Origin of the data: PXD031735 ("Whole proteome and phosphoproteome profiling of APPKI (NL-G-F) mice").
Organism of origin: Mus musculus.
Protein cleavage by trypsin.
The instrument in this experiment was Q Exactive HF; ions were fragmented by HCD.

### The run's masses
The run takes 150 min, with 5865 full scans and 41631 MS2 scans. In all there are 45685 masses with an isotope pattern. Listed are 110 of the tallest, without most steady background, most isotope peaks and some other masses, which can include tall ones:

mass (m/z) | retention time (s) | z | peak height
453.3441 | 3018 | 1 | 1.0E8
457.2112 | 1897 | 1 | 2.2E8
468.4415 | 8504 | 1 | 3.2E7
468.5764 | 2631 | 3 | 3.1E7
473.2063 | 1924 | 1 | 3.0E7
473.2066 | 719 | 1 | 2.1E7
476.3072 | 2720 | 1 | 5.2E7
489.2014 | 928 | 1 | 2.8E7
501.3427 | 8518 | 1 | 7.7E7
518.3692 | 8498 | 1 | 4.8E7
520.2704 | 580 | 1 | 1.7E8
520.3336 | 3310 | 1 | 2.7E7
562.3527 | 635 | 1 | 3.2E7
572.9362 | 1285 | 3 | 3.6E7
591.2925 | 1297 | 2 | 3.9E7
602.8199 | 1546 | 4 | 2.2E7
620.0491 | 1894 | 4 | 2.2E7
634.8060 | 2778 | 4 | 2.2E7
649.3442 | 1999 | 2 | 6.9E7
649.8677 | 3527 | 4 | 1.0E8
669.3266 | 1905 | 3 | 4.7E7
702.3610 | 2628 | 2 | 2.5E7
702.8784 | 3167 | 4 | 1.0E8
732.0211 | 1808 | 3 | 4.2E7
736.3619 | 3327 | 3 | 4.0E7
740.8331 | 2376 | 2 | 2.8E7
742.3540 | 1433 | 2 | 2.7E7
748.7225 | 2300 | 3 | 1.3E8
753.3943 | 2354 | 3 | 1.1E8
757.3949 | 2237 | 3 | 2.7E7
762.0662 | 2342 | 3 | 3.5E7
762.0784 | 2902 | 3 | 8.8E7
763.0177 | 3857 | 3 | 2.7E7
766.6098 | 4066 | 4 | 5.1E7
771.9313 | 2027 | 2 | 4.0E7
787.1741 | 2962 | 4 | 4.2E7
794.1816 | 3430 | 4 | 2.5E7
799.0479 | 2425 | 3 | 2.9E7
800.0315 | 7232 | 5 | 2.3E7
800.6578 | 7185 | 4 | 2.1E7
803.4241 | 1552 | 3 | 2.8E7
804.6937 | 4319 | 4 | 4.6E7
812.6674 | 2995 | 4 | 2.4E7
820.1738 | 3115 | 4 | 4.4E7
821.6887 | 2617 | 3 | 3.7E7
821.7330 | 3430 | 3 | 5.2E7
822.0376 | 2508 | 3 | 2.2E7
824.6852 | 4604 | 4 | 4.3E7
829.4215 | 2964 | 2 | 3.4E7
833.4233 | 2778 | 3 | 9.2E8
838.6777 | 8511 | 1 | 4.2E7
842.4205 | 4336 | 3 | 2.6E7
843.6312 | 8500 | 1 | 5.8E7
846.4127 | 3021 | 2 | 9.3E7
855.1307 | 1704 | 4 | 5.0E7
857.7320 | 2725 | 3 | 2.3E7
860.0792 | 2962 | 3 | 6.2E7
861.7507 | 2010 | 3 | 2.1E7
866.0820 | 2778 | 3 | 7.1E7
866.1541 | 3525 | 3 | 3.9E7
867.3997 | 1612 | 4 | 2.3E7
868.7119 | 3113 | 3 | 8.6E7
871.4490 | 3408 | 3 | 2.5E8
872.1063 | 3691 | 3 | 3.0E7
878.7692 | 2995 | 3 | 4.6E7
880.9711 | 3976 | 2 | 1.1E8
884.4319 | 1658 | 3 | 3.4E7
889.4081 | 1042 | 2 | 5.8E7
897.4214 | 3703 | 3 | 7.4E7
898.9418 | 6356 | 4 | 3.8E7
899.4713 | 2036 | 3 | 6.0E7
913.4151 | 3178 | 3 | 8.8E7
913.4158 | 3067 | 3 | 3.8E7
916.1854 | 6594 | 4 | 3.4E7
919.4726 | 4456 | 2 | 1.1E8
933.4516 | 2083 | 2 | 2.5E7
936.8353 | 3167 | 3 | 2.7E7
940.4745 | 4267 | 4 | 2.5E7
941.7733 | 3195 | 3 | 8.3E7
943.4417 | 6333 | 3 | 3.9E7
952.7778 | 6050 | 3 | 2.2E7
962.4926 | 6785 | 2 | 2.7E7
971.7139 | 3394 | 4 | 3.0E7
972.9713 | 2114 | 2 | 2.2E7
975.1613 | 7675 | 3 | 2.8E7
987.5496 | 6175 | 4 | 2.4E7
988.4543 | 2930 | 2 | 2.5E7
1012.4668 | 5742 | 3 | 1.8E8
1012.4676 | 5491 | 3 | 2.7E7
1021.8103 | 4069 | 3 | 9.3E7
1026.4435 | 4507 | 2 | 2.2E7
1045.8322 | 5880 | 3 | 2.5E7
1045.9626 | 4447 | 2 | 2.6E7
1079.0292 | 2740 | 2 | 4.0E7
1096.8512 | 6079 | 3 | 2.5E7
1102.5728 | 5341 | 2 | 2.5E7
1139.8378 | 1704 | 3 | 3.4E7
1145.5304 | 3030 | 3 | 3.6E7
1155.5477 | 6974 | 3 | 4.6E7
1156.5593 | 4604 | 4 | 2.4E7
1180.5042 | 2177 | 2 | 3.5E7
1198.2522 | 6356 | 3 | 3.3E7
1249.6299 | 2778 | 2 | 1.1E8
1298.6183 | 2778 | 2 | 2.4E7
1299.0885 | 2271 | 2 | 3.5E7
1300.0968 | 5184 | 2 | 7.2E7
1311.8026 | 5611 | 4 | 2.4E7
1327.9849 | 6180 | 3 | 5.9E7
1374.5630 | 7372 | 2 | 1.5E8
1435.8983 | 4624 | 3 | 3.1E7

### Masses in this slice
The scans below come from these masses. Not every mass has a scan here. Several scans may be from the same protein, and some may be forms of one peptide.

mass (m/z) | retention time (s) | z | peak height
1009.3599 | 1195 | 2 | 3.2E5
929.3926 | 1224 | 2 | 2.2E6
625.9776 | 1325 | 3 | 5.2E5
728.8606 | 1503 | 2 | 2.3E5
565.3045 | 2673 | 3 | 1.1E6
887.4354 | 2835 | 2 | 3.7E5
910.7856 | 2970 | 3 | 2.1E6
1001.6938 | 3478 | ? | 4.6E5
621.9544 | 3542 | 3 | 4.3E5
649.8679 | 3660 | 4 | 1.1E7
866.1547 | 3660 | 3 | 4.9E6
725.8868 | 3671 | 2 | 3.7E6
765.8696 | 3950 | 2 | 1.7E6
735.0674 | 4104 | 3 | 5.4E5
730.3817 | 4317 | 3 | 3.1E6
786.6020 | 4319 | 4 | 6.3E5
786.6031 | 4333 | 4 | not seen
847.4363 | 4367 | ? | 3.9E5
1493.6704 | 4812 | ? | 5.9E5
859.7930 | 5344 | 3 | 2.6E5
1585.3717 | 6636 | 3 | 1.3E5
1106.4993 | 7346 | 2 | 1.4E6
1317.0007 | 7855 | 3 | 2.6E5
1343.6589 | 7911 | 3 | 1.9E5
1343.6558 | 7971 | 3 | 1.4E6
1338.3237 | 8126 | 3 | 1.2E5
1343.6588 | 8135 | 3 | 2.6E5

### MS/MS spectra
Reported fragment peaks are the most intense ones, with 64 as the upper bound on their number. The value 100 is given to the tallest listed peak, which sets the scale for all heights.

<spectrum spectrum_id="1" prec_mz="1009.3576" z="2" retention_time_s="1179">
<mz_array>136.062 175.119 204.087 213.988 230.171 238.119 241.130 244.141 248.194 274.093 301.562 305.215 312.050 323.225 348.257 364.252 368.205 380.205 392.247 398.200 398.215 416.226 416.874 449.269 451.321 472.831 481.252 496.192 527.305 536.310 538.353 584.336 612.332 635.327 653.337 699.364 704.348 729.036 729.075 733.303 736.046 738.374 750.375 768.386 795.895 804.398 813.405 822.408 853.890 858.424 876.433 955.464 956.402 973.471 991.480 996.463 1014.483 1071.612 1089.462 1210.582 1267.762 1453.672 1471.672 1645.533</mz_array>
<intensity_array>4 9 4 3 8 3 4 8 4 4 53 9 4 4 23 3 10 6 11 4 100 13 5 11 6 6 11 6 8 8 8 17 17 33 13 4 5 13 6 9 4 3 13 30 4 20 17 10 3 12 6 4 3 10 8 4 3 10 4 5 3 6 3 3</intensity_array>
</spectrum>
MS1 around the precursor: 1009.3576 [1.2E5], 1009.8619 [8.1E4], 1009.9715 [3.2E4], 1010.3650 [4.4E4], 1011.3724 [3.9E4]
Fragment ions:
175.119: y1
496.192: y4
392.247: b1
449.269: b2
612.332: b3
699.364: b4
244.141: y2-98
398.215: y4-98
733.303: y7-98
768.386: b5-98
1089.462: b8-98
364.252: a1
584.336: a3
305.215: intact tag
Likeliest peptide: [TMTpro]-SGYSS[Phospho]PGS[Phospho]PGT[Phospho]PGS[Phospho]R
Posterior probability: 0.95
Source protein: Microtubule-associated protein tau (Mapt, P10637)

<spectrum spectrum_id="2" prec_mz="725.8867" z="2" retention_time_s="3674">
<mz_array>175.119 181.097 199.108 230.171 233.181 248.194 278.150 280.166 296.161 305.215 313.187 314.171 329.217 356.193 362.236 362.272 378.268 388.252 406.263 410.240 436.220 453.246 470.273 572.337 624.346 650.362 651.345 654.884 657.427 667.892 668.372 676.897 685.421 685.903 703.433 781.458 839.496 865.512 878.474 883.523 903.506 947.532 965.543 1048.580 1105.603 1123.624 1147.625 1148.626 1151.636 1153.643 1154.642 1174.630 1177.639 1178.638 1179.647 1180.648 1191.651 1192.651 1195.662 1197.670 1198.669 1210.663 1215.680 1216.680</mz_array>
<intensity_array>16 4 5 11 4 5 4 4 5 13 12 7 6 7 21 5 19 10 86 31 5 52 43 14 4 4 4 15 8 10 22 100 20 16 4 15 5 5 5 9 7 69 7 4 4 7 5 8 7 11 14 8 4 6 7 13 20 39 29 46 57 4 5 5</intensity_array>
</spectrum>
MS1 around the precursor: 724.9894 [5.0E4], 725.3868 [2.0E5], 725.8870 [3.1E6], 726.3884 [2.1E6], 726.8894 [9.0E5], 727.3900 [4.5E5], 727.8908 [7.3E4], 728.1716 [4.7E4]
Fragment ions:
175.119: y1
470.273: y4
668.372: y6
781.458: y7
406.263: b1
356.193: y3-17
453.246: y4-17
650.362: y6-18
651.345: y6-17
947.532: y9-98
572.337: b3-98
685.421: b4-98
883.523: b6-98
378.268: a1
676.897: parent-98^2
181.097: PT-18 internal
199.108: PT internal
278.150: PTP-18 internal
296.161: PTP internal
305.215: intact tag
Likeliest peptide: [TMTpro]-TPS[Phospho]LPTPPTR
Posterior probability: 0.98
Source protein: Microtubule-associated protein tau (Mapt, P10637)

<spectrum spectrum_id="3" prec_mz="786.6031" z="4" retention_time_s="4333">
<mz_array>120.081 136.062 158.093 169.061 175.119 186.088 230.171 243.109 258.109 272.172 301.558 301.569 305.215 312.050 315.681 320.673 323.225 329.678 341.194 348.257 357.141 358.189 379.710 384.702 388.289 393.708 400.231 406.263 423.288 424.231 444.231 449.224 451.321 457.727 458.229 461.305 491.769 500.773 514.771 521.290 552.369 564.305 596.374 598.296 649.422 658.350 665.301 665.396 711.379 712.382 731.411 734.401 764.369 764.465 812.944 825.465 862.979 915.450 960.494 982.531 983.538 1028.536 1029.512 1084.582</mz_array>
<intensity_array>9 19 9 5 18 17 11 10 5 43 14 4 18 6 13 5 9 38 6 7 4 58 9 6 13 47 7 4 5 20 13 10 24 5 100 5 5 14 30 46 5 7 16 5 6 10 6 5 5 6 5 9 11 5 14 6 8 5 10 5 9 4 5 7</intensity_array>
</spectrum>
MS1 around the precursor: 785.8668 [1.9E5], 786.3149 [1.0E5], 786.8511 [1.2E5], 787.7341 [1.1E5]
Fragment ions:
175.119: y1
272.172: y2
406.263: b1
521.290: b2
658.350: b3
329.678: b3^2
358.189: b4^2
393.708: b5^2
915.450: b6
458.229: b6^2
1028.536: b7
514.771: b7^2
564.305: b8^2
158.093: y1-17
341.194: y3-98
320.673: b3-18^2
384.702: b5-18^2
449.224: b6-18^2
258.109: GAE internal
596.374: YK[TMTpro] internal
305.215: intact tag
Likeliest peptide: [TMTpro]-TDHGAEIVYK[TMTpro]S[Phospho]PVVS[Phospho]GDT[Phospho]S[Phospho]PR
Posterior probability: 0.45
Could also be: [TMTpro]-TDHGAEIVY[Phospho]K[TMTpro]SPVVS[Phospho]GDT[Phospho]S[Phospho]PR (0.20); [TMTpro]-TDHGAEIVY[Phospho]K[TMTpro]S[Phospho]PVVS[Phospho]GDTS[Phospho]PR (0.15); [TMTpro]-TDHGAEIVY[Phospho]K[TMTpro]S[Phospho]PVVSGDT[Phospho]S[Phospho]PR (0.10)
Source protein: Microtubule-associated protein tau (Mapt, P10637)

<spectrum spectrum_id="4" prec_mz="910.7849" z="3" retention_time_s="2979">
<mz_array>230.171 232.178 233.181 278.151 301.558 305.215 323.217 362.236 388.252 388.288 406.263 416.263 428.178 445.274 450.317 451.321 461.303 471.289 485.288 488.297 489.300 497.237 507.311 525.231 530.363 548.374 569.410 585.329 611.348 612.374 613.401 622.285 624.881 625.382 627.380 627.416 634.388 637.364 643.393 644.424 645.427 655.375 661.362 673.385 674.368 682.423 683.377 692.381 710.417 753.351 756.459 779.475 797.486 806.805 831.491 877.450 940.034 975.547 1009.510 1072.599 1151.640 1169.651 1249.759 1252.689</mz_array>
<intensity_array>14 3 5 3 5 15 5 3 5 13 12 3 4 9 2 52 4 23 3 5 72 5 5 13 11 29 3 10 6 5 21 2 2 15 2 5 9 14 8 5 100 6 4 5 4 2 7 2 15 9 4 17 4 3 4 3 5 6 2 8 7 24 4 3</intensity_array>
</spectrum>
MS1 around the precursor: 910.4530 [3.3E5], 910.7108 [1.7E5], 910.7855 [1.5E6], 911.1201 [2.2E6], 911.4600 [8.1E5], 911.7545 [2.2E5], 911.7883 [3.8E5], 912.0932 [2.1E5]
Fragment ions:
451.321: y1
548.374: y2
645.427: y3
323.217: y3^2
831.491: y5
975.547: y7
1072.599: y8
1169.651: y9
585.329: y9^2
406.263: b1
530.363: y2-18
627.416: y3-18
756.459: y4-18
1151.640: y9-18
1252.689: y10-98
489.300: b2-98
753.351: b4-98
428.178: PGSGE internal
525.231: PPGSGE internal
305.215: intact tag
Likeliest peptide: [TMTpro]-TT[Phospho]PS[Phospho]PK[TMTpro]T[Phospho]PPGSGEPPK[TMTpro]
Posterior probability: 0.80
Source protein: Microtubule-associated protein tau (Mapt, P10637), if the peptide is right

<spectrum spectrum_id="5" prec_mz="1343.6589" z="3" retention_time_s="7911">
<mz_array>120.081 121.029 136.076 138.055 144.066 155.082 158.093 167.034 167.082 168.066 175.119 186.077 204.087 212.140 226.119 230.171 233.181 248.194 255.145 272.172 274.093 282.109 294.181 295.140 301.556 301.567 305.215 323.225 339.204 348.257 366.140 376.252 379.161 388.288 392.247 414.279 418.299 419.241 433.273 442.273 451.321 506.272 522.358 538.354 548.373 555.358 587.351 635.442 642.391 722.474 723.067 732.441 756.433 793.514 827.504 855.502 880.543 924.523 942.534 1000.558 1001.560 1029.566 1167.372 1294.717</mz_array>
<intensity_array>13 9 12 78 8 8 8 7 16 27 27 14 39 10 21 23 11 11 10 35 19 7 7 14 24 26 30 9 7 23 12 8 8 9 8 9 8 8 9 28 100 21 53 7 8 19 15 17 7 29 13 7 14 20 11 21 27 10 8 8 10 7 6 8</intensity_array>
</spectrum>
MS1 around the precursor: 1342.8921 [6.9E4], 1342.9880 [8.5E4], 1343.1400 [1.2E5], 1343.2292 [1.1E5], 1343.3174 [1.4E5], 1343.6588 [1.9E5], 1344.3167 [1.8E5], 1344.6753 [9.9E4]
Fragment ions:
451.321: y1
522.358: y2
635.442: y3
722.474: y4
793.514: y5
880.543: y6
1294.717: y10
442.273: b1
555.358: b2
642.391: b3
756.433: b4
855.502: b5
942.534: b6
1029.566: b7
924.523: b6-18
414.279: a1
827.504: a5
339.204: PQL internal
305.215: intact tag
Likeliest peptide: [TMTpro]-HLSNVSSTGS[Phospho]IDM[Oxidation]VDS[Phospho]PQLATLADEVSASLAK[TMTpro] with an M+1 precursor
Posterior probability: 0.25
Could also be: [TMTpro]-HLSNVSST[Phospho]GSIDM[Oxidation]VDS[Phospho]PQLATLADEVSASLAK[TMTpro] with an M+1 precursor (0.25); [TMTpro]-HLSNVSSTGSIDM[Oxidation]VDS[Phospho]PQLAT[Phospho]LADEVSASLAK[TMTpro] with an M+1 precursor (0.20)
Source protein: Microtubule-associated protein tau (Mapt, P10637), if the peptide is right

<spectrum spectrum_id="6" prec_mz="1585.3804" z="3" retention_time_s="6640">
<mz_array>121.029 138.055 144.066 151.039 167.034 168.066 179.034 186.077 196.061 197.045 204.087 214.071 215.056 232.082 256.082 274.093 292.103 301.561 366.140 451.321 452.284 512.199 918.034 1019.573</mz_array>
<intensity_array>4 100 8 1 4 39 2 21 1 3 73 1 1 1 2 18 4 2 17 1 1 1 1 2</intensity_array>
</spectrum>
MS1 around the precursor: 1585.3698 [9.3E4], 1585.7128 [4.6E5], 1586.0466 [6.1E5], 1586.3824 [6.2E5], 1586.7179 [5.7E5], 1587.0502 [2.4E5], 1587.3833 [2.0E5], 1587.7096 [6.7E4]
Fragment ions:
451.321: y1
452.284: b1
138.055: ox HexNAc fragment
144.066: ox HexNAc fragment
168.066: ox HexNAc-2H2O
186.077: ox HexNAc-H2O
204.087: ox HexNAc
274.093: ox NeuAc-H2O
292.103: ox NeuAc
366.140: ox HexHexNAc
512.199: ox HexHexNAcFuc
918.034: Y0^2
1019.573: Y1^2
Likeliest peptide: [TMTpro]-FIN[Glycan:HexNAc6Hex6Fuc1NeuAc2]STFLEQK[TMTpro]
Posterior probability: 0.90
Source protein: Synaptic vesicle glycoprotein 2B (Sv2b, Q8BG39)

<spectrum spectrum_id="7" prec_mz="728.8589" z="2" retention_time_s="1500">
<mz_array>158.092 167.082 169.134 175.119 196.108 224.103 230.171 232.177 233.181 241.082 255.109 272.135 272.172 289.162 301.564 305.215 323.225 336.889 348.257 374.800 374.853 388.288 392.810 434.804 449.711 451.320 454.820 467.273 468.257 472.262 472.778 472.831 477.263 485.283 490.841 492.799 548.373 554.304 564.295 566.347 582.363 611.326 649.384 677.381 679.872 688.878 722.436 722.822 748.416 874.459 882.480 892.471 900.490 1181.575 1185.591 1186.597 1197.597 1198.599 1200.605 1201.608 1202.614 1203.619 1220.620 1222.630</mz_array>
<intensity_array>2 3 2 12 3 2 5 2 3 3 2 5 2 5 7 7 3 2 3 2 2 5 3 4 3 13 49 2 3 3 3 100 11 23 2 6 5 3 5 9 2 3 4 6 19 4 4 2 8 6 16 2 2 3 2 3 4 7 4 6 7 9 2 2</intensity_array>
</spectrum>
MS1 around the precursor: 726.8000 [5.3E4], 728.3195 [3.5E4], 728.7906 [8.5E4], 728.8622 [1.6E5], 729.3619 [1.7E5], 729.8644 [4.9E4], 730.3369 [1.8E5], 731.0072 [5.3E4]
Fragment ions:
175.119: y1
289.162: y2
485.283: y4
477.263: b2
564.295: b3
677.381: b4
748.416: b5
158.092: y1-17
272.135: y2-17
467.273: y4-18
468.257: y4-17
554.304: y5-98
611.326: y6-98
882.480: y9-98
874.459: b7-98
649.384: a4
679.872: parent-98^2
305.215: intact tag
Likeliest peptide: [TMTpro]-GDSLAGS[Phospho]PVNR
Posterior probability: 0.99
Source protein: Metal transporter (Cnnm1, A0A286YDL2)

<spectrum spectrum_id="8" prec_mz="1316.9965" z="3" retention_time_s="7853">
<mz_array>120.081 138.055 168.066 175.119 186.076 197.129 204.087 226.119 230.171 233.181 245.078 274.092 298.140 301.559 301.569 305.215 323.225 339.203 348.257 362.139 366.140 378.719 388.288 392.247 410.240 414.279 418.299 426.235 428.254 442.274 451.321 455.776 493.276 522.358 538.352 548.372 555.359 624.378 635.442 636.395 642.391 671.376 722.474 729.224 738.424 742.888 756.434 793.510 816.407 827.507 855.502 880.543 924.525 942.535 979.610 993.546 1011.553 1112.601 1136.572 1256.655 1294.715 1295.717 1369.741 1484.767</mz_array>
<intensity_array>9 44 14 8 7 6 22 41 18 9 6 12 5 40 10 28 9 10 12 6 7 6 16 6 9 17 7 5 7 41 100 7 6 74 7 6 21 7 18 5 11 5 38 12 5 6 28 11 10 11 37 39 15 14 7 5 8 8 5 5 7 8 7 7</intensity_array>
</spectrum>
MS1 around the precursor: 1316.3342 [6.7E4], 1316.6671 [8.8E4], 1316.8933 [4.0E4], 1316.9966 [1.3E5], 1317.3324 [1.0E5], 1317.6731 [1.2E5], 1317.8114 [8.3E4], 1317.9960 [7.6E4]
Fragment ions:
451.321: y1
522.358: y2
635.442: y3
722.474: y4
793.510: y5
880.543: y6
979.610: y7
1294.715: y10
442.274: b1
555.359: b2
642.391: b3
756.434: b4
378.719: b4^2
855.502: b5
428.254: b5^2
942.535: b6
624.378: b3-18
738.424: b4-18
924.525: b6-18
1011.553: b7-18
1112.601: b8-18
1256.655: b10-98
1369.741: b11-98
1484.767: b12-98
742.888: b12-98^2
816.407: b13-98^2
414.279: a1
827.507: a5
226.119: PQ internal
245.078: DE internal
339.203: PQL internal
362.139: DM[Oxidation]V internal
410.240: PQLA internal
426.235: SPQL internal
305.215: intact tag
1295.717: y10 isotope
Likeliest peptide: [TMTpro]-HLSNVSSTGS[Phospho]IDM[Oxidation]VDSPQLATLADEVSASLAK[TMTpro] with an M+1 precursor
Posterior probability: 0.35
Could also be: [TMTpro]-HLSNVSSTGS[Phospho]IDM[Oxidation]VDSPQ[Deamidated]LATLADEVSASLAK[TMTpro] (0.30); [TMTpro]-HLSNVSST[Phospho]GSIDM[Oxidation]VDSPQLATLADEVSASLAK[TMTpro] with an M+1 precursor (0.15); [TMTpro]-HLSNVSS[Phospho]TGSIDM[Oxidation]VDSPQLATLADEVSASLAK[TMTpro] with an M+1 precursor (0.15)
Source protein: Microtubule-associated protein tau (Mapt, P10637)

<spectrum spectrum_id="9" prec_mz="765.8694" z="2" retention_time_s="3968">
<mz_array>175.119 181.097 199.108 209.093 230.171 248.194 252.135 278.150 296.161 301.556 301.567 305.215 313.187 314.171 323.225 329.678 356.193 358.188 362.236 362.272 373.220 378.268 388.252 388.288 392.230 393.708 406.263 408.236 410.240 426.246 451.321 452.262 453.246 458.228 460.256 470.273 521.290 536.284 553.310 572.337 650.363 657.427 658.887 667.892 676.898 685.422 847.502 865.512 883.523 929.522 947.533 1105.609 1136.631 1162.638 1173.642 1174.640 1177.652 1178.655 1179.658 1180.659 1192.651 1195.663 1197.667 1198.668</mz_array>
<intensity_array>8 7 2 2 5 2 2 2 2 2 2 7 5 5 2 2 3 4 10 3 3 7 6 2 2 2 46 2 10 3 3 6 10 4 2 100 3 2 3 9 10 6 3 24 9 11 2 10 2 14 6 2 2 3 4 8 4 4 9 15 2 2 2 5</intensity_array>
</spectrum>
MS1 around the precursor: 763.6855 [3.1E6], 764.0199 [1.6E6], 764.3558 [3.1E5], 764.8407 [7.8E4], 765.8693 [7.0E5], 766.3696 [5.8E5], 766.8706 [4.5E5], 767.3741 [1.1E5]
Fragment ions:
175.119: y1
373.220: y3
470.273: y4
356.193: y3-17
452.262: y4-18
453.246: y4-17
553.310: y5-98
650.363: y6-98
947.533: y9-98
572.337: b3-98
685.422: b4-98
458.228: a1
278.150: PPT-18 internal
296.161: PPT internal
305.215: intact tag
Likeliest peptide: [TMTpro]-T[Phospho]PSLPT[Phospho]PPTR
Posterior probability: 0.55
Could also be: [TMTpro]-TPS[Phospho]LPT[Phospho]PPTR (0.40)
Source protein: Microtubule-associated protein tau (Mapt, P10637)

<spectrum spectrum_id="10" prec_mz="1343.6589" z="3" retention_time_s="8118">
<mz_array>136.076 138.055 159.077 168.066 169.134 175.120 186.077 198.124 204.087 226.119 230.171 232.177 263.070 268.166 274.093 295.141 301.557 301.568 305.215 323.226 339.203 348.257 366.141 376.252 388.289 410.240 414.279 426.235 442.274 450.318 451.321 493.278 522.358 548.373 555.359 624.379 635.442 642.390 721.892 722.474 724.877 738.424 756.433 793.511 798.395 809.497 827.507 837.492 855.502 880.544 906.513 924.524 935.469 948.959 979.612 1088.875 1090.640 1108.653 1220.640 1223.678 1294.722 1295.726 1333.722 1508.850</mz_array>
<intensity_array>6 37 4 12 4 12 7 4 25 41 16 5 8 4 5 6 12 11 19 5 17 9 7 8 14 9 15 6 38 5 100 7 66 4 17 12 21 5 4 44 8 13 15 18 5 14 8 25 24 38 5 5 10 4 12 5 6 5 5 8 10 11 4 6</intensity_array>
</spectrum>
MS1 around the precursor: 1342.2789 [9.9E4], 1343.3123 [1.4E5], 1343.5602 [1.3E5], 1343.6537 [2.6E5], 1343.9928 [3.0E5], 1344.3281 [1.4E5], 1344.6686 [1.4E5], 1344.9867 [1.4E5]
Fragment ions:
451.321: y1
522.358: y2
635.442: y3
722.474: y4
793.511: y5
880.544: y6
979.612: y7
1108.653: y8
1223.678: y9
1294.722: y10
1508.850: y12
442.274: b1
555.359: b2
642.390: b3
756.433: b4
855.502: b5
1090.640: y8-18
624.379: b3-18
738.424: b4-18
837.492: b5-18
924.524: b6-98
414.279: a1
827.507: a5
159.077: TG internal
198.124: PQ-28 internal
226.119: PQ internal
263.070: DM[Oxidation] internal
339.203: PQL internal
410.240: PQLA internal
305.215: intact tag
1295.726: y10 isotope
Likeliest peptide: [TMTpro]-HLSNVS[Phospho]STGSIDM[Oxidation]VDS[Phospho]PQLATLADEVSASLAK[TMTpro] with an M+1 precursor
Posterior probability: 0.30
Could also be: [TMTpro]-HLSNVSS[Phospho]TGSIDM[Oxidation]VDS[Phospho]PQLATLADEVSASLAK[TMTpro] with an M+1 precursor (0.20); [TMTpro]-HLSNVSSTGS[Phospho]IDM[Oxidation]VDS[Phospho]PQLATLADEVSASLAK[TMTpro] with an M+1 precursor (0.10); [TMTpro]-HLSNVSST[Phospho]GSIDM[Oxidation]VDS[Phospho]PQLATLADEVSASLAK[TMTpro] with an M+1 precursor (0.10)
Source protein: Microtubule-associated protein tau (Mapt, P10637), if the peptide is right

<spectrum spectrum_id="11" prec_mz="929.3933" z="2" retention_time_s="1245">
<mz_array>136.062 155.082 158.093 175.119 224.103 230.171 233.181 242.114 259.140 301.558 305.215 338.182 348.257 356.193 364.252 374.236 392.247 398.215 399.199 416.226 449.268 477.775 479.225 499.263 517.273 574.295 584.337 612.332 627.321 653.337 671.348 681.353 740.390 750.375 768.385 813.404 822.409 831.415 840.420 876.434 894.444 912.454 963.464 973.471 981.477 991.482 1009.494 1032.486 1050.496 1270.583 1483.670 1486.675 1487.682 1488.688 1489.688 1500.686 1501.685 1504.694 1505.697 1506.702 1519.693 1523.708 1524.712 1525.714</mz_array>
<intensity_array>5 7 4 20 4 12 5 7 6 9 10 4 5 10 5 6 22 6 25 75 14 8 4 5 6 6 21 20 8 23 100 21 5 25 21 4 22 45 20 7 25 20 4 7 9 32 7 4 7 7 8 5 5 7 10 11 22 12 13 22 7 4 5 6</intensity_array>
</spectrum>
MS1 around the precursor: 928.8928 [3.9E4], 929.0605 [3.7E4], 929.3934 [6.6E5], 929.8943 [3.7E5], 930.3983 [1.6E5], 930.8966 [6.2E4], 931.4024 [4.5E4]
Against scan 1, this peptide measures about 159.93 Da lighter. The peaks in common include that scan's b1, b2, b3 and y1.
Fragment ions:
175.119: y1
416.226: y4
517.273: y5
574.295: y6
671.348: y7
912.454: y10
392.247: b1
449.268: b2
612.332: b3
158.093: y1-17
398.215: y4-18
399.199: y4-17
499.263: y5-18
653.337: y7-18
894.444: y10-18
981.477: y11-98
681.353: b4-98
364.252: a1
584.337: a3
155.082: PG internal
224.103: PGS-18 internal
242.114: PGS internal
305.215: intact tag
Likeliest peptide: [TMTpro]-SGYS[Phospho]S[Phospho]PGSPGTPGSR
Posterior probability: 0.65
Could also be: [TMTpro]-SGYS[Phospho]SPGS[Phospho]PGTPGSR (0.30)
Source protein: Microtubule-associated protein tau (Mapt, P10637)

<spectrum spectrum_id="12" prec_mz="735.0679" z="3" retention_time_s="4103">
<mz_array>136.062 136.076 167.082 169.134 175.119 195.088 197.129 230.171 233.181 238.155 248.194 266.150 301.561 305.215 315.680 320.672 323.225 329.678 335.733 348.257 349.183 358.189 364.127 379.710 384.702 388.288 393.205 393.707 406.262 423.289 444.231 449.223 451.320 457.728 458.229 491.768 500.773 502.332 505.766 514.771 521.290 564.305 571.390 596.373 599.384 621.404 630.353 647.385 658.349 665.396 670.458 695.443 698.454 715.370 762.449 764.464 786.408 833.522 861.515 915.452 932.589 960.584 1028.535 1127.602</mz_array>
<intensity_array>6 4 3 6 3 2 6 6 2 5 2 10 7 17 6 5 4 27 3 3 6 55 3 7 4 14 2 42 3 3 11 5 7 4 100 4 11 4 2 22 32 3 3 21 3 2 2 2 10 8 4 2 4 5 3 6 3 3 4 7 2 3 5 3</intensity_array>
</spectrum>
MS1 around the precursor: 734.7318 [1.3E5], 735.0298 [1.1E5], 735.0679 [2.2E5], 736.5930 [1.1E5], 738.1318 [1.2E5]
Fragment ions:
406.262: b1
521.290: b2
658.349: b3
329.678: b3^2
715.370: b4
358.189: b4^2
786.408: b5
393.707: b5^2
915.452: b6
458.229: b6^2
1028.535: b7
514.771: b7^2
1127.602: b8
564.305: b8^2
320.672: b3-18^2
349.183: b4-18^2
384.702: b5-18^2
449.223: b6-18^2
505.766: b7-18^2
630.353: a3
169.134: PV-28 internal
195.088: HG internal
197.129: PV internal
364.127: S[Phospho]PV internal
596.373: YK[TMTpro] internal
695.443: VYK[TMTpro] internal
136.076: immonium Y
305.215: intact tag
Likeliest peptide: [TMTpro]-TDHGAEIVYK[TMTpro]S[Phospho]PVV
Posterior probability: 0.70
Could also be: [TMTpro]-TDHGAEIVY[Phospho]K[TMTpro]SPVV (0.15)
Source protein: Microtubule-associated protein tau (Mapt, P10637)

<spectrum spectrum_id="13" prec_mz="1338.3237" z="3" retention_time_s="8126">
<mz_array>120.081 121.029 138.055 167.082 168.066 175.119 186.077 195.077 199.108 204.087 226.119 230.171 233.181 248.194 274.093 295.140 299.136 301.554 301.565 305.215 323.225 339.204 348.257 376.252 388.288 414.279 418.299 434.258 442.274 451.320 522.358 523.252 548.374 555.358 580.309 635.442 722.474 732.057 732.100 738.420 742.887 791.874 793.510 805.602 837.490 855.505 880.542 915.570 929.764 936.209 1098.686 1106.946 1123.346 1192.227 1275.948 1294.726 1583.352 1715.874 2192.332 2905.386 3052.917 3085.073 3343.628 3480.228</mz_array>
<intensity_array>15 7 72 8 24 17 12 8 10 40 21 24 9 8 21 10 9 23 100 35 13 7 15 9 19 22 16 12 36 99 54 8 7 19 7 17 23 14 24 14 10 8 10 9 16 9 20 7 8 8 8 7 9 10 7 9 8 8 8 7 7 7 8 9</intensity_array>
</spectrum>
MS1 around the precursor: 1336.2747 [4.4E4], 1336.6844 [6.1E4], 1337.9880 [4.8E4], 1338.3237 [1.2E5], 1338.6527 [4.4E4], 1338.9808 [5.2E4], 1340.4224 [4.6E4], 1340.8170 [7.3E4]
Fragment ions:
451.320: y1
522.358: y2
635.442: y3
722.474: y4
793.510: y5
880.542: y6
1294.726: y10
442.274: b1
555.358: b2
855.505: b5
791.874: b12^2
738.420: b4-18
837.490: b5-18
742.887: b12-98^2
414.279: a1
339.204: PQL internal
305.215: intact tag
Likeliest peptide: [TMTpro]-HLSNVS[Phospho]STGSIDMVDS[Phospho]PQLATLADEVSASLAK[TMTpro] with an M+1 precursor
Posterior probability: 0.30
Could also be: [TMTpro]-HLSNVSS[Phospho]TGSIDMVDS[Phospho]PQLATLADEVSASLAK[TMTpro] with an M+1 precursor (0.20); [TMTpro]-HLSNVSSTGS[Phospho]IDMVDS[Phospho]PQLATLADEVSASLAK[TMTpro] with an M+1 precursor (0.10); [TMTpro]-HLSNVSST[Phospho]GSIDMVDS[Phospho]PQLATLADEVSASLAK[TMTpro] with an M+1 precursor (0.10)
Source protein: Microtubule-associated protein tau (Mapt, P10637), if the peptide is right

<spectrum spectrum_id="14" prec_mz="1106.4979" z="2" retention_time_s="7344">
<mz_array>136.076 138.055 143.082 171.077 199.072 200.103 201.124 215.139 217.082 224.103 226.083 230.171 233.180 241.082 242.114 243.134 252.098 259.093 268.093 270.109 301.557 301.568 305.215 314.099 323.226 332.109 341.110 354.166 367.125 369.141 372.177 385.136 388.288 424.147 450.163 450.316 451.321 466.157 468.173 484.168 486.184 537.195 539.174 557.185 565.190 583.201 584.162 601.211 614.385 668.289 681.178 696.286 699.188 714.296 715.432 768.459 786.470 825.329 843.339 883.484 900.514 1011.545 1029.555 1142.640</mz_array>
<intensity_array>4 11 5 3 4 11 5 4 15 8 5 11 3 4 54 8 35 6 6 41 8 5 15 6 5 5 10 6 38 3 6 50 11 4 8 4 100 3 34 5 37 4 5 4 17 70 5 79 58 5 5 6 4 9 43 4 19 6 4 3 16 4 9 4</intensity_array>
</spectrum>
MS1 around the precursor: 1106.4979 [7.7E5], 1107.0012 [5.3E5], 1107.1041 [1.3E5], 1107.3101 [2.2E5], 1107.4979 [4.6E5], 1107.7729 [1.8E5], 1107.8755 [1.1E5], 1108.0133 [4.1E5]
Fragment ions:
451.321: y1
614.385: y2
715.432: y3
786.470: y4
900.514: y5
1029.555: y6
1142.640: y7
584.162: b5
699.188: b6
768.459: y4-18
883.484: y5-17
1011.545: y6-18
270.109: b3-98
385.136: b4-98
486.184: b5-98
601.211: b6-98
681.178: b6-18
714.296: b7-98
843.339: b8-98
199.072: DT-18 internal
215.139: IE-28 internal
217.082: DT internal
241.082: EE-18 internal
243.134: IE internal
259.093: EE internal
314.099: DTD-18 internal
332.109: DTD internal
354.166: IEE-18 internal
372.177: IEE internal
136.076: immonium Y
305.215: intact tag
Likeliest peptide: [Acetyl]-GST[Phospho]DTDIEELENATYK[TMTpro]
Posterior probability: 0.45
Could also be: [Acetyl]-GS[Phospho]TDTDIEELENATYK[TMTpro] (0.40); [Acetyl]-GSTDT[Phospho]DIEELENATYK[TMTpro] (0.10)
Source protein: Dual specificity calcium/calmodulin-dependent 3',5'-cyclic nucleotide phosphodiesterase 1A (Pde1a, Q61481)

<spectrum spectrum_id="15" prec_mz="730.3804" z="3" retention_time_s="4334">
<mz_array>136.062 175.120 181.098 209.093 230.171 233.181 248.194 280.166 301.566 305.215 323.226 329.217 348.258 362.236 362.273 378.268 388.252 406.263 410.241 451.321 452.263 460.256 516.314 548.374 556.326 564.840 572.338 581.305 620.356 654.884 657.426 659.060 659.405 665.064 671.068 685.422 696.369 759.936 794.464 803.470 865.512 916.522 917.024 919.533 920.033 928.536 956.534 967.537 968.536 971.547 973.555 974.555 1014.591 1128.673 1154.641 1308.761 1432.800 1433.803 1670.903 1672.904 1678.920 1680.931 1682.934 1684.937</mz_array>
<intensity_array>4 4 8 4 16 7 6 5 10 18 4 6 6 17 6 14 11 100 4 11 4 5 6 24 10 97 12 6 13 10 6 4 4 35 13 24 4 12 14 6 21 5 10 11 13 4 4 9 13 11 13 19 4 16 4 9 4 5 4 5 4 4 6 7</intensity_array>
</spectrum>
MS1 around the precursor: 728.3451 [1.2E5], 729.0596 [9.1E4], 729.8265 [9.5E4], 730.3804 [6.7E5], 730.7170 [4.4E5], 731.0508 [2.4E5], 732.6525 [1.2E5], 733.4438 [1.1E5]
Fragment ions:
451.321: y1
548.374: y2
516.314: y6^2
1128.673: y7
564.840: y7^2
406.263: b1
659.405: y3-18
1014.591: y6-17
556.326: y7-17^2
1308.761: y9-98
654.884: y9-98^2
572.338: b3-98
685.422: b4-98
378.268: a1
452.263: PPTR internal
581.305: PPTRE internal
305.215: intact tag
Likeliest peptide: [TMTpro]-TPS[Phospho]LPT[Phospho]PPTREPK[TMTpro]
Posterior probability: 0.85
Could also be: [TMTpro]-T[Phospho]PSLPT[Phospho]PPTREPK[TMTpro] (0.10)
Source protein: Microtubule-associated protein tau (Mapt, P10637)

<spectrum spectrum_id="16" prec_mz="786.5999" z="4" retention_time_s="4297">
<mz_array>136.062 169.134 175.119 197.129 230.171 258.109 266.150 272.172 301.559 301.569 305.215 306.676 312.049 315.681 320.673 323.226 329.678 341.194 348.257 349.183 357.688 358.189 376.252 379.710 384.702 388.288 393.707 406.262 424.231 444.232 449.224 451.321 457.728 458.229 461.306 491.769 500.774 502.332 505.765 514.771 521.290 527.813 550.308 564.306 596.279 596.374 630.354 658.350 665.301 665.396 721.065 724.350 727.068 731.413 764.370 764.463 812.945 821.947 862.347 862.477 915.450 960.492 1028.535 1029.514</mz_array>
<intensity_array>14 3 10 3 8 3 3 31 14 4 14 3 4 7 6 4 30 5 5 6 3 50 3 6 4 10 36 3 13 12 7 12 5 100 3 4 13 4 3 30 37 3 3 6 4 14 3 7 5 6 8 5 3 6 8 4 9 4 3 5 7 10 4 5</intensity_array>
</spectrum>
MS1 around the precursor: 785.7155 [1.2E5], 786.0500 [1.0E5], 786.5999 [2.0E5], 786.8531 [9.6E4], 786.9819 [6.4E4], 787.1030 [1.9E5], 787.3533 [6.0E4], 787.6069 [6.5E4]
Fragment ions:
175.119: y1
272.172: y2
406.262: b1
521.290: b2
658.350: b3
329.678: b3^2
358.189: b4^2
393.707: b5^2
915.450: b6
458.229: b6^2
1028.535: b7
514.771: b7^2
564.306: b8^2
341.194: y3-98
320.673: b3-18^2
349.183: b4-18^2
384.702: b5-18^2
449.224: b6-18^2
505.765: b7-18^2
630.354: a3
169.134: PV-28 internal
197.129: PV internal
258.109: GAE internal
596.374: YK[TMTpro] internal
305.215: intact tag
Likeliest peptide: [TMTpro]-TDHGAEIVYK[TMTpro]S[Phospho]PVVS[Phospho]GDT[Phospho]S[Phospho]PR
Posterior probability: 0.45
Could also be: [TMTpro]-TDHGAEIVY[Phospho]K[TMTpro]S[Phospho]PVVS[Phospho]GDTS[Phospho]PR (0.15); [TMTpro]-TDHGAEIVY[Phospho]K[TMTpro]S[Phospho]PVVSGDT[Phospho]S[Phospho]PR (0.15); [TMTpro]-TDHGAEIVY[Phospho]K[TMTpro]SPVVS[Phospho]GDT[Phospho]S[Phospho]PR (0.10)
Source protein: Microtubule-associated protein tau (Mapt, P10637)

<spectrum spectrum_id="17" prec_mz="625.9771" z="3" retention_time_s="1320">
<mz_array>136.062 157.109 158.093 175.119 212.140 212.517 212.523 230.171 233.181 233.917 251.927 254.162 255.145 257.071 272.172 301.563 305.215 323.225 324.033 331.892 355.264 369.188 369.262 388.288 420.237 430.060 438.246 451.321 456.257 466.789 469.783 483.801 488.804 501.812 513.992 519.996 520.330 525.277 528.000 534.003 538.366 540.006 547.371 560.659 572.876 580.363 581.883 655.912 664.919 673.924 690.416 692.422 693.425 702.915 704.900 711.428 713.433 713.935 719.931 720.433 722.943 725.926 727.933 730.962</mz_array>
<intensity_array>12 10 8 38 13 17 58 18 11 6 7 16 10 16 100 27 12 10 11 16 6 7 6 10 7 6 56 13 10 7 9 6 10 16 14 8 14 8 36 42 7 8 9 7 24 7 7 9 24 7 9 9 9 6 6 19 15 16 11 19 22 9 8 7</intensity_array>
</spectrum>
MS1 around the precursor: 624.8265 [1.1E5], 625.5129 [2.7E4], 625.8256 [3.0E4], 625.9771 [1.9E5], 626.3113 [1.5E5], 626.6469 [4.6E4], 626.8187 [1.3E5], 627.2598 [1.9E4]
Fragment ions: nothing assigned
Likeliest peptide: unknown

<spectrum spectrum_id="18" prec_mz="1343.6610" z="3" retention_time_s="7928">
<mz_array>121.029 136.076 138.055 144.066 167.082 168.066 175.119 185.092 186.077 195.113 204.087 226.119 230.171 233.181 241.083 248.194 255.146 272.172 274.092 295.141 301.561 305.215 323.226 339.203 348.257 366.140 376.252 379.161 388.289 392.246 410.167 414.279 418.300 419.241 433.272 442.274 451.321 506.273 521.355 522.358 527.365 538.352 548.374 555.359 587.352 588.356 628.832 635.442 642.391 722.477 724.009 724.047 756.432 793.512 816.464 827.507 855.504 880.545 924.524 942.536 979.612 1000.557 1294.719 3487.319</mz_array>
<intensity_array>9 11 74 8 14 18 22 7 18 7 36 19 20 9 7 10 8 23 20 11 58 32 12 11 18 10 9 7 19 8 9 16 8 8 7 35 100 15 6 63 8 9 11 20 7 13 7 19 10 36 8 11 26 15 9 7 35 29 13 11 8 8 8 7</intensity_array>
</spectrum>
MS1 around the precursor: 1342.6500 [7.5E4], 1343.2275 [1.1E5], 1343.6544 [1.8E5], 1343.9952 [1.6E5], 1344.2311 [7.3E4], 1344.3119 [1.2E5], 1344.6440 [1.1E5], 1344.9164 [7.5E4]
Fragment ions:
451.321: y1
522.358: y2
635.442: y3
722.477: y4
793.512: y5
880.545: y6
979.612: y7
1294.719: y10
442.274: b1
555.359: b2
642.391: b3
756.432: b4
855.504: b5
942.536: b6
924.524: b6-18
628.832: b10-98^2
414.279: a1
527.365: a2
827.507: a5
226.119: PQ internal
339.203: PQL internal
305.215: intact tag
Likeliest peptide: [TMTpro]-HLSNVSS[Phospho]TGSIDM[Oxidation]VDS[Phospho]PQLATLADEVSASLAK[TMTpro] with an M+1 precursor
Posterior probability: 0.50
Could also be: [TMTpro]-HLSNVSST[Phospho]GSIDM[Oxidation]VDS[Phospho]PQLATLADEVSASLAK[TMTpro] with an M+1 precursor (0.15); [TMTpro]-HLSNVSSTGS[Phospho]IDM[Oxidation]VDS[Phospho]PQLATLADEVSASLAK[TMTpro] with an M+1 precursor (0.15); [TMTpro]-HLSNVSS[Phospho]TGSIDM[Oxidation]VDSPQLAT[Phospho]LADEVSASLAK[TMTpro] with an M+1 precursor (0.05)
Source protein: Microtubule-associated protein tau (Mapt, P10637)

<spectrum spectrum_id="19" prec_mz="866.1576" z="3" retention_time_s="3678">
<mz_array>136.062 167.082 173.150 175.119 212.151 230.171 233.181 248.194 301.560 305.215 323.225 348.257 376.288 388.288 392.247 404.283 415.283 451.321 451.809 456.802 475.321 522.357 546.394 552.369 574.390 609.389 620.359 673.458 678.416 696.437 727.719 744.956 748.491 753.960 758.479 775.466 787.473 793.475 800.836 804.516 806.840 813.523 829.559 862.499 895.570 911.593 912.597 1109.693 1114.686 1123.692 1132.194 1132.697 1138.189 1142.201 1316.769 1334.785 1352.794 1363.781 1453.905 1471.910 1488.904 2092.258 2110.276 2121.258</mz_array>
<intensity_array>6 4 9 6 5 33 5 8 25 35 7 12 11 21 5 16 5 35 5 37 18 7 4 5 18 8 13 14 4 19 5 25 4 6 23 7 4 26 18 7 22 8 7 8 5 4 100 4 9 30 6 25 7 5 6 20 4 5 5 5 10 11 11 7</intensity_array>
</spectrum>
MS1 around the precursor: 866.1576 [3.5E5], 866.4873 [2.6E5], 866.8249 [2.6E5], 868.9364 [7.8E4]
Fragment ions:
451.321: y1
609.389: y3
793.475: y5
404.283: b1
475.321: b2
574.390: b3
673.458: b4
829.559: b5
415.283: b5^2
678.416: y4-18
775.466: y5-18
862.499: y6-98
1488.904: y9-98
744.956: y9-98^2
912.597: b6-98
456.802: b6-98^2
376.288: a1
546.394: a3
305.215: intact tag
Likeliest peptide: [TMTpro]-VAVVRT[Phospho]PPK[TMTpro]S[Phospho]PSASK[TMTpro]
Posterior probability: 0.90
Could also be: [TMTpro]-VAVVRT[Phospho]PPK[TMTpro]SPS[Phospho]ASK[TMTpro] (0.05)
Source protein: Microtubule-associated protein tau (Mapt, P10637)

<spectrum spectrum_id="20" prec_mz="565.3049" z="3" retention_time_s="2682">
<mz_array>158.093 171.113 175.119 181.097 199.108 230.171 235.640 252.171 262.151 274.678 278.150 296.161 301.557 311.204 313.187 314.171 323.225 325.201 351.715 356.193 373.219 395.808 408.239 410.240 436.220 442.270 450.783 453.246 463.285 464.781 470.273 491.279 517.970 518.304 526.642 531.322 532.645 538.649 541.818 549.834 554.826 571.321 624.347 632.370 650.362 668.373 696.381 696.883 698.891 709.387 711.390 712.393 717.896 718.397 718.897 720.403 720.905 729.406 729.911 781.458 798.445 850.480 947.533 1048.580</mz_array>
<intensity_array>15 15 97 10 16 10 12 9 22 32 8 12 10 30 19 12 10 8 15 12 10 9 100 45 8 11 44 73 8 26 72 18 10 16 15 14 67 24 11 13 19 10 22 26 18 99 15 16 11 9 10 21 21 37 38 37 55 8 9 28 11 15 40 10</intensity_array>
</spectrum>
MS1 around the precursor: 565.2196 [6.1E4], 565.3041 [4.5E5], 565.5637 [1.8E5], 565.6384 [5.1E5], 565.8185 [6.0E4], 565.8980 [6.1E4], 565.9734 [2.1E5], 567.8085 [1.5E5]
Against scan 2, this peptide measures about 243.13 Da heavier. Recurring here: scan 2's y1, y4, y6 and y7.
Fragment ions:
175.119: y1
373.219: y3
470.273: y4
235.640: y4^2
571.321: y5
668.373: y6
781.458: y7
274.678: b2^2
325.201: b3^2
158.093: y1-17
356.193: y3-17
453.246: y4-17
650.362: y6-18
850.480: y8-98
947.533: y9-98
1048.580: y10-98
531.322: b2-17
632.370: b3-17
408.239: b5-98^2
464.781: b6-98^2
532.645: parent-98^3
171.113: TP-28 internal
181.097: TP-18 internal
199.108: TP internal
278.150: PTP-18 internal
296.161: PTP internal
Likeliest peptide: [TMTpro]-SRTPS[Phospho]LPTPPTR
Posterior probability: 0.99
Source protein: Microtubule-associated protein tau (Mapt, P10637)

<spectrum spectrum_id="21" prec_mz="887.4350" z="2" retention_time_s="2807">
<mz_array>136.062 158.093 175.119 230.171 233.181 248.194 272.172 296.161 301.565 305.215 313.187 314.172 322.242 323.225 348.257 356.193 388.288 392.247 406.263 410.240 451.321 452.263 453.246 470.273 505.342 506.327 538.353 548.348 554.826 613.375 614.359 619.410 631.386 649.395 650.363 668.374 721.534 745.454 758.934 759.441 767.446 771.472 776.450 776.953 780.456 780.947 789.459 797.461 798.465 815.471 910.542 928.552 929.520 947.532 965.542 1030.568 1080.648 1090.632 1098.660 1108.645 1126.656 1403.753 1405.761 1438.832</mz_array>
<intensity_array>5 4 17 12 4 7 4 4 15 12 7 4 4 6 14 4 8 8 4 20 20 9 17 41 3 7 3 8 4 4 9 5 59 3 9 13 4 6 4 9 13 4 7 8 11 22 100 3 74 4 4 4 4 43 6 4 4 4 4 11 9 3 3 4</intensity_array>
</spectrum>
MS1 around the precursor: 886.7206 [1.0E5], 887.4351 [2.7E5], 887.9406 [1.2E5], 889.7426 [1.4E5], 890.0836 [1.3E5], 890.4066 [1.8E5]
Fragment ions:
175.119: y1
470.273: y4
392.247: b1
548.348: b2
158.093: y1-17
356.193: y3-17
452.263: y4-18
453.246: y4-17
650.363: y6-98
947.532: y9-98
631.386: b3-98
815.471: b5-98
928.552: b6-98
296.161: PPT internal
305.215: intact tag
Likeliest peptide: [TMTpro]-SRT[Phospho]PSLPT[Phospho]PPTR
Posterior probability: 0.80
Could also be: [TMTpro]-SRTPS[Phospho]LPT[Phospho]PPTR (0.15)
Source protein: Microtubule-associated protein tau (Mapt, P10637)

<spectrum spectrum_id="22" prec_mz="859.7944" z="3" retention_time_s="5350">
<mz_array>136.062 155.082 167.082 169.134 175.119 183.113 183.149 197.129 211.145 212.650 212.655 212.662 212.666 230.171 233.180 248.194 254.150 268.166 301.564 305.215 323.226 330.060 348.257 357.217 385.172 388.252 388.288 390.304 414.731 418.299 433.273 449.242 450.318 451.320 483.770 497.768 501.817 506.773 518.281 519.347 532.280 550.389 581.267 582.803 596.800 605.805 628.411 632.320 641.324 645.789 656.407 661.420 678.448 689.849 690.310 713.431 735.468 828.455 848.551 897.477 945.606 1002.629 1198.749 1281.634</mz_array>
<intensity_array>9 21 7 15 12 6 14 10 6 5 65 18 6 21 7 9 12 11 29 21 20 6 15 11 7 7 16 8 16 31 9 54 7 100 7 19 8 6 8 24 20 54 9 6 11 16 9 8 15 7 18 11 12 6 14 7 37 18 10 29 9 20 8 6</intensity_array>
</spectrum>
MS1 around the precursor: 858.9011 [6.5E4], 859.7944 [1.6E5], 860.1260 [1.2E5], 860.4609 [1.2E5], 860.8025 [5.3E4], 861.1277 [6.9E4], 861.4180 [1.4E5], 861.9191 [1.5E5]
Fragment ions:
451.320: y1
550.389: y2
678.448: y3
735.468: y4
848.551: y5
945.606: y6
1002.629: y7
501.817: y7^2
1198.749: y9
418.299: b1
519.347: b2
656.407: b3
713.431: b4
357.217: b4^2
828.455: b5
414.731: b5^2
690.310: b10^2
661.420: y3-17
897.477: b6-98
449.242: b6-98^2
497.768: b7-98^2
581.267: b8-18^2
605.805: b9-98^2
645.789: b9-18^2
1281.634: b10-98
641.324: b10-98^2
689.849: b11-98^2
390.304: a1
628.411: a3
155.082: GP internal
169.134: PV-28 internal
183.149: PL-28 internal
197.129: PV internal
211.145: PL internal
254.150: PVG internal
268.166: APV internal
385.172: PSEA internal
305.215: intact tag
Likeliest peptide: [TMTpro]-LTHGDS[Phospho]PSEAPVGPLGQVK[TMTpro]
Posterior probability: 0.99
Source protein: Extended synaptotagmin-1 (Esyt1, Q3U7R1)

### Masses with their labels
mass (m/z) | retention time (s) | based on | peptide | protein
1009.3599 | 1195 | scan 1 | [TMTpro]-SGYSS[Phospho]PGS[Phospho]PGT[Phospho]PGS[Phospho]R | Mapt
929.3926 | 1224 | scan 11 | [TMTpro]-SGYS[Phospho]S[Phospho]PGSPGTPGSR (site uncertain) | Mapt
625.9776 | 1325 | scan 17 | not assigned | -
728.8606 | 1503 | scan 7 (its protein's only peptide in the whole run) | [TMTpro]-GDSLAGS[Phospho]PVNR | Cnnm1 (rests on one peptide)
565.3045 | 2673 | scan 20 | [TMTpro]-SRTPS[Phospho]LPTPPTR | Mapt
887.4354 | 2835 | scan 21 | [TMTpro]-SRT[Phospho]PSLPT[Phospho]PPTR (site uncertain) | Mapt
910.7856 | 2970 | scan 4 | [TMTpro]-TT[Phospho]PS[Phospho]PK[TMTpro]T[Phospho]PPGSGEPPK[TMTpro] (uncertain) | Mapt, if the peptide is right
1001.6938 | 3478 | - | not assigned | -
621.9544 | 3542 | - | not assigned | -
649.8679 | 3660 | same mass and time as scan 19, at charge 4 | [TMTpro]-VAVVRT[Phospho]PPK[TMTpro]S[Phospho]PSASK[TMTpro] (site uncertain) | Mapt
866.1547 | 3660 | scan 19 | [TMTpro]-VAVVRT[Phospho]PPK[TMTpro]S[Phospho]PSASK[TMTpro] (site uncertain) | Mapt
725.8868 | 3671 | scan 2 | [TMTpro]-TPS[Phospho]LPTPPTR | Mapt
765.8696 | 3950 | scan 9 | [TMTpro]-T[Phospho]PSLPT[Phospho]PPTR (site uncertain) | Mapt
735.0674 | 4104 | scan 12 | [TMTpro]-TDHGAEIVYK[TMTpro]S[Phospho]PVV (site uncertain) | Mapt
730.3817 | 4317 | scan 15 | [TMTpro]-TPS[Phospho]LPT[Phospho]PPTREPK[TMTpro] (site uncertain) | Mapt
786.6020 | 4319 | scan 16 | [TMTpro]-TDHGAEIVYK[TMTpro]S[Phospho]PVVS[Phospho]GDT[Phospho]S[Phospho]PR (site uncertain) | Mapt
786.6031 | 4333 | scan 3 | [TMTpro]-TDHGAEIVYK[TMTpro]S[Phospho]PVVS[Phospho]GDT[Phospho]S[Phospho]PR (site uncertain) | Mapt
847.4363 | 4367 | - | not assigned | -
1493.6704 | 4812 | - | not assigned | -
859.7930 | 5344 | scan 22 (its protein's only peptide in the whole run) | [TMTpro]-LTHGDS[Phospho]PSEAPVGPLGQVK[TMTpro] | Esyt1 (rests on one peptide)
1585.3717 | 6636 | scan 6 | [TMTpro]-FIN[Glycan:HexNAc6Hex6Fuc1NeuAc2]STFLEQK[TMTpro] | Sv2b
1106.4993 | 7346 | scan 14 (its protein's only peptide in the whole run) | [Acetyl]-GST[Phospho]DTDIEELENATYK[TMTpro] (site uncertain) | Pde1a (rests on one peptide)
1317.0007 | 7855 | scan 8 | [TMTpro]-HLSNVSSTGS[Phospho]IDM[Oxidation]VDSPQLATLADEVSASLAK[TMTpro] with an M+1 precursor (modification uncertain) | Mapt
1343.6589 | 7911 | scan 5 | [TMTpro]-HLSNVSSTGS[Phospho]IDM[Oxidation]VDS[Phospho]PQLATLADEVSASLAK[TMTpro] with an M+1 precursor (only a guess) | Mapt, if the peptide is right
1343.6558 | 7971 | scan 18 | [TMTpro]-HLSNVSS[Phospho]TGSIDM[Oxidation]VDS[Phospho]PQLATLADEVSASLAK[TMTpro] with an M+1 precursor (site uncertain) | Mapt
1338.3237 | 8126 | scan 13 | [TMTpro]-HLSNVS[Phospho]STGSIDMVDS[Phospho]PQLATLADEVSASLAK[TMTpro] with an M+1 precursor (only a guess) | Mapt, if the peptide is right
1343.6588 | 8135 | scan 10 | [TMTpro]-HLSNVS[Phospho]STGSIDM[Oxidation]VDS[Phospho]PQLATLADEVSASLAK[TMTpro] with an M+1 precursor (only a guess) | Mapt, if the peptide is right

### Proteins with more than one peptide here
- Scans 1, 2, 3, 8, 9, 11, 12, 15, 16, 18, 19, 20 and 21: 8 peptides of Microtubule-associated protein tau (Mapt, P10637). These scans cover residues 487-516, 518-532 and 678-730 of its 733 residues. Scans 4, 5, 10 and 13 may belong here too.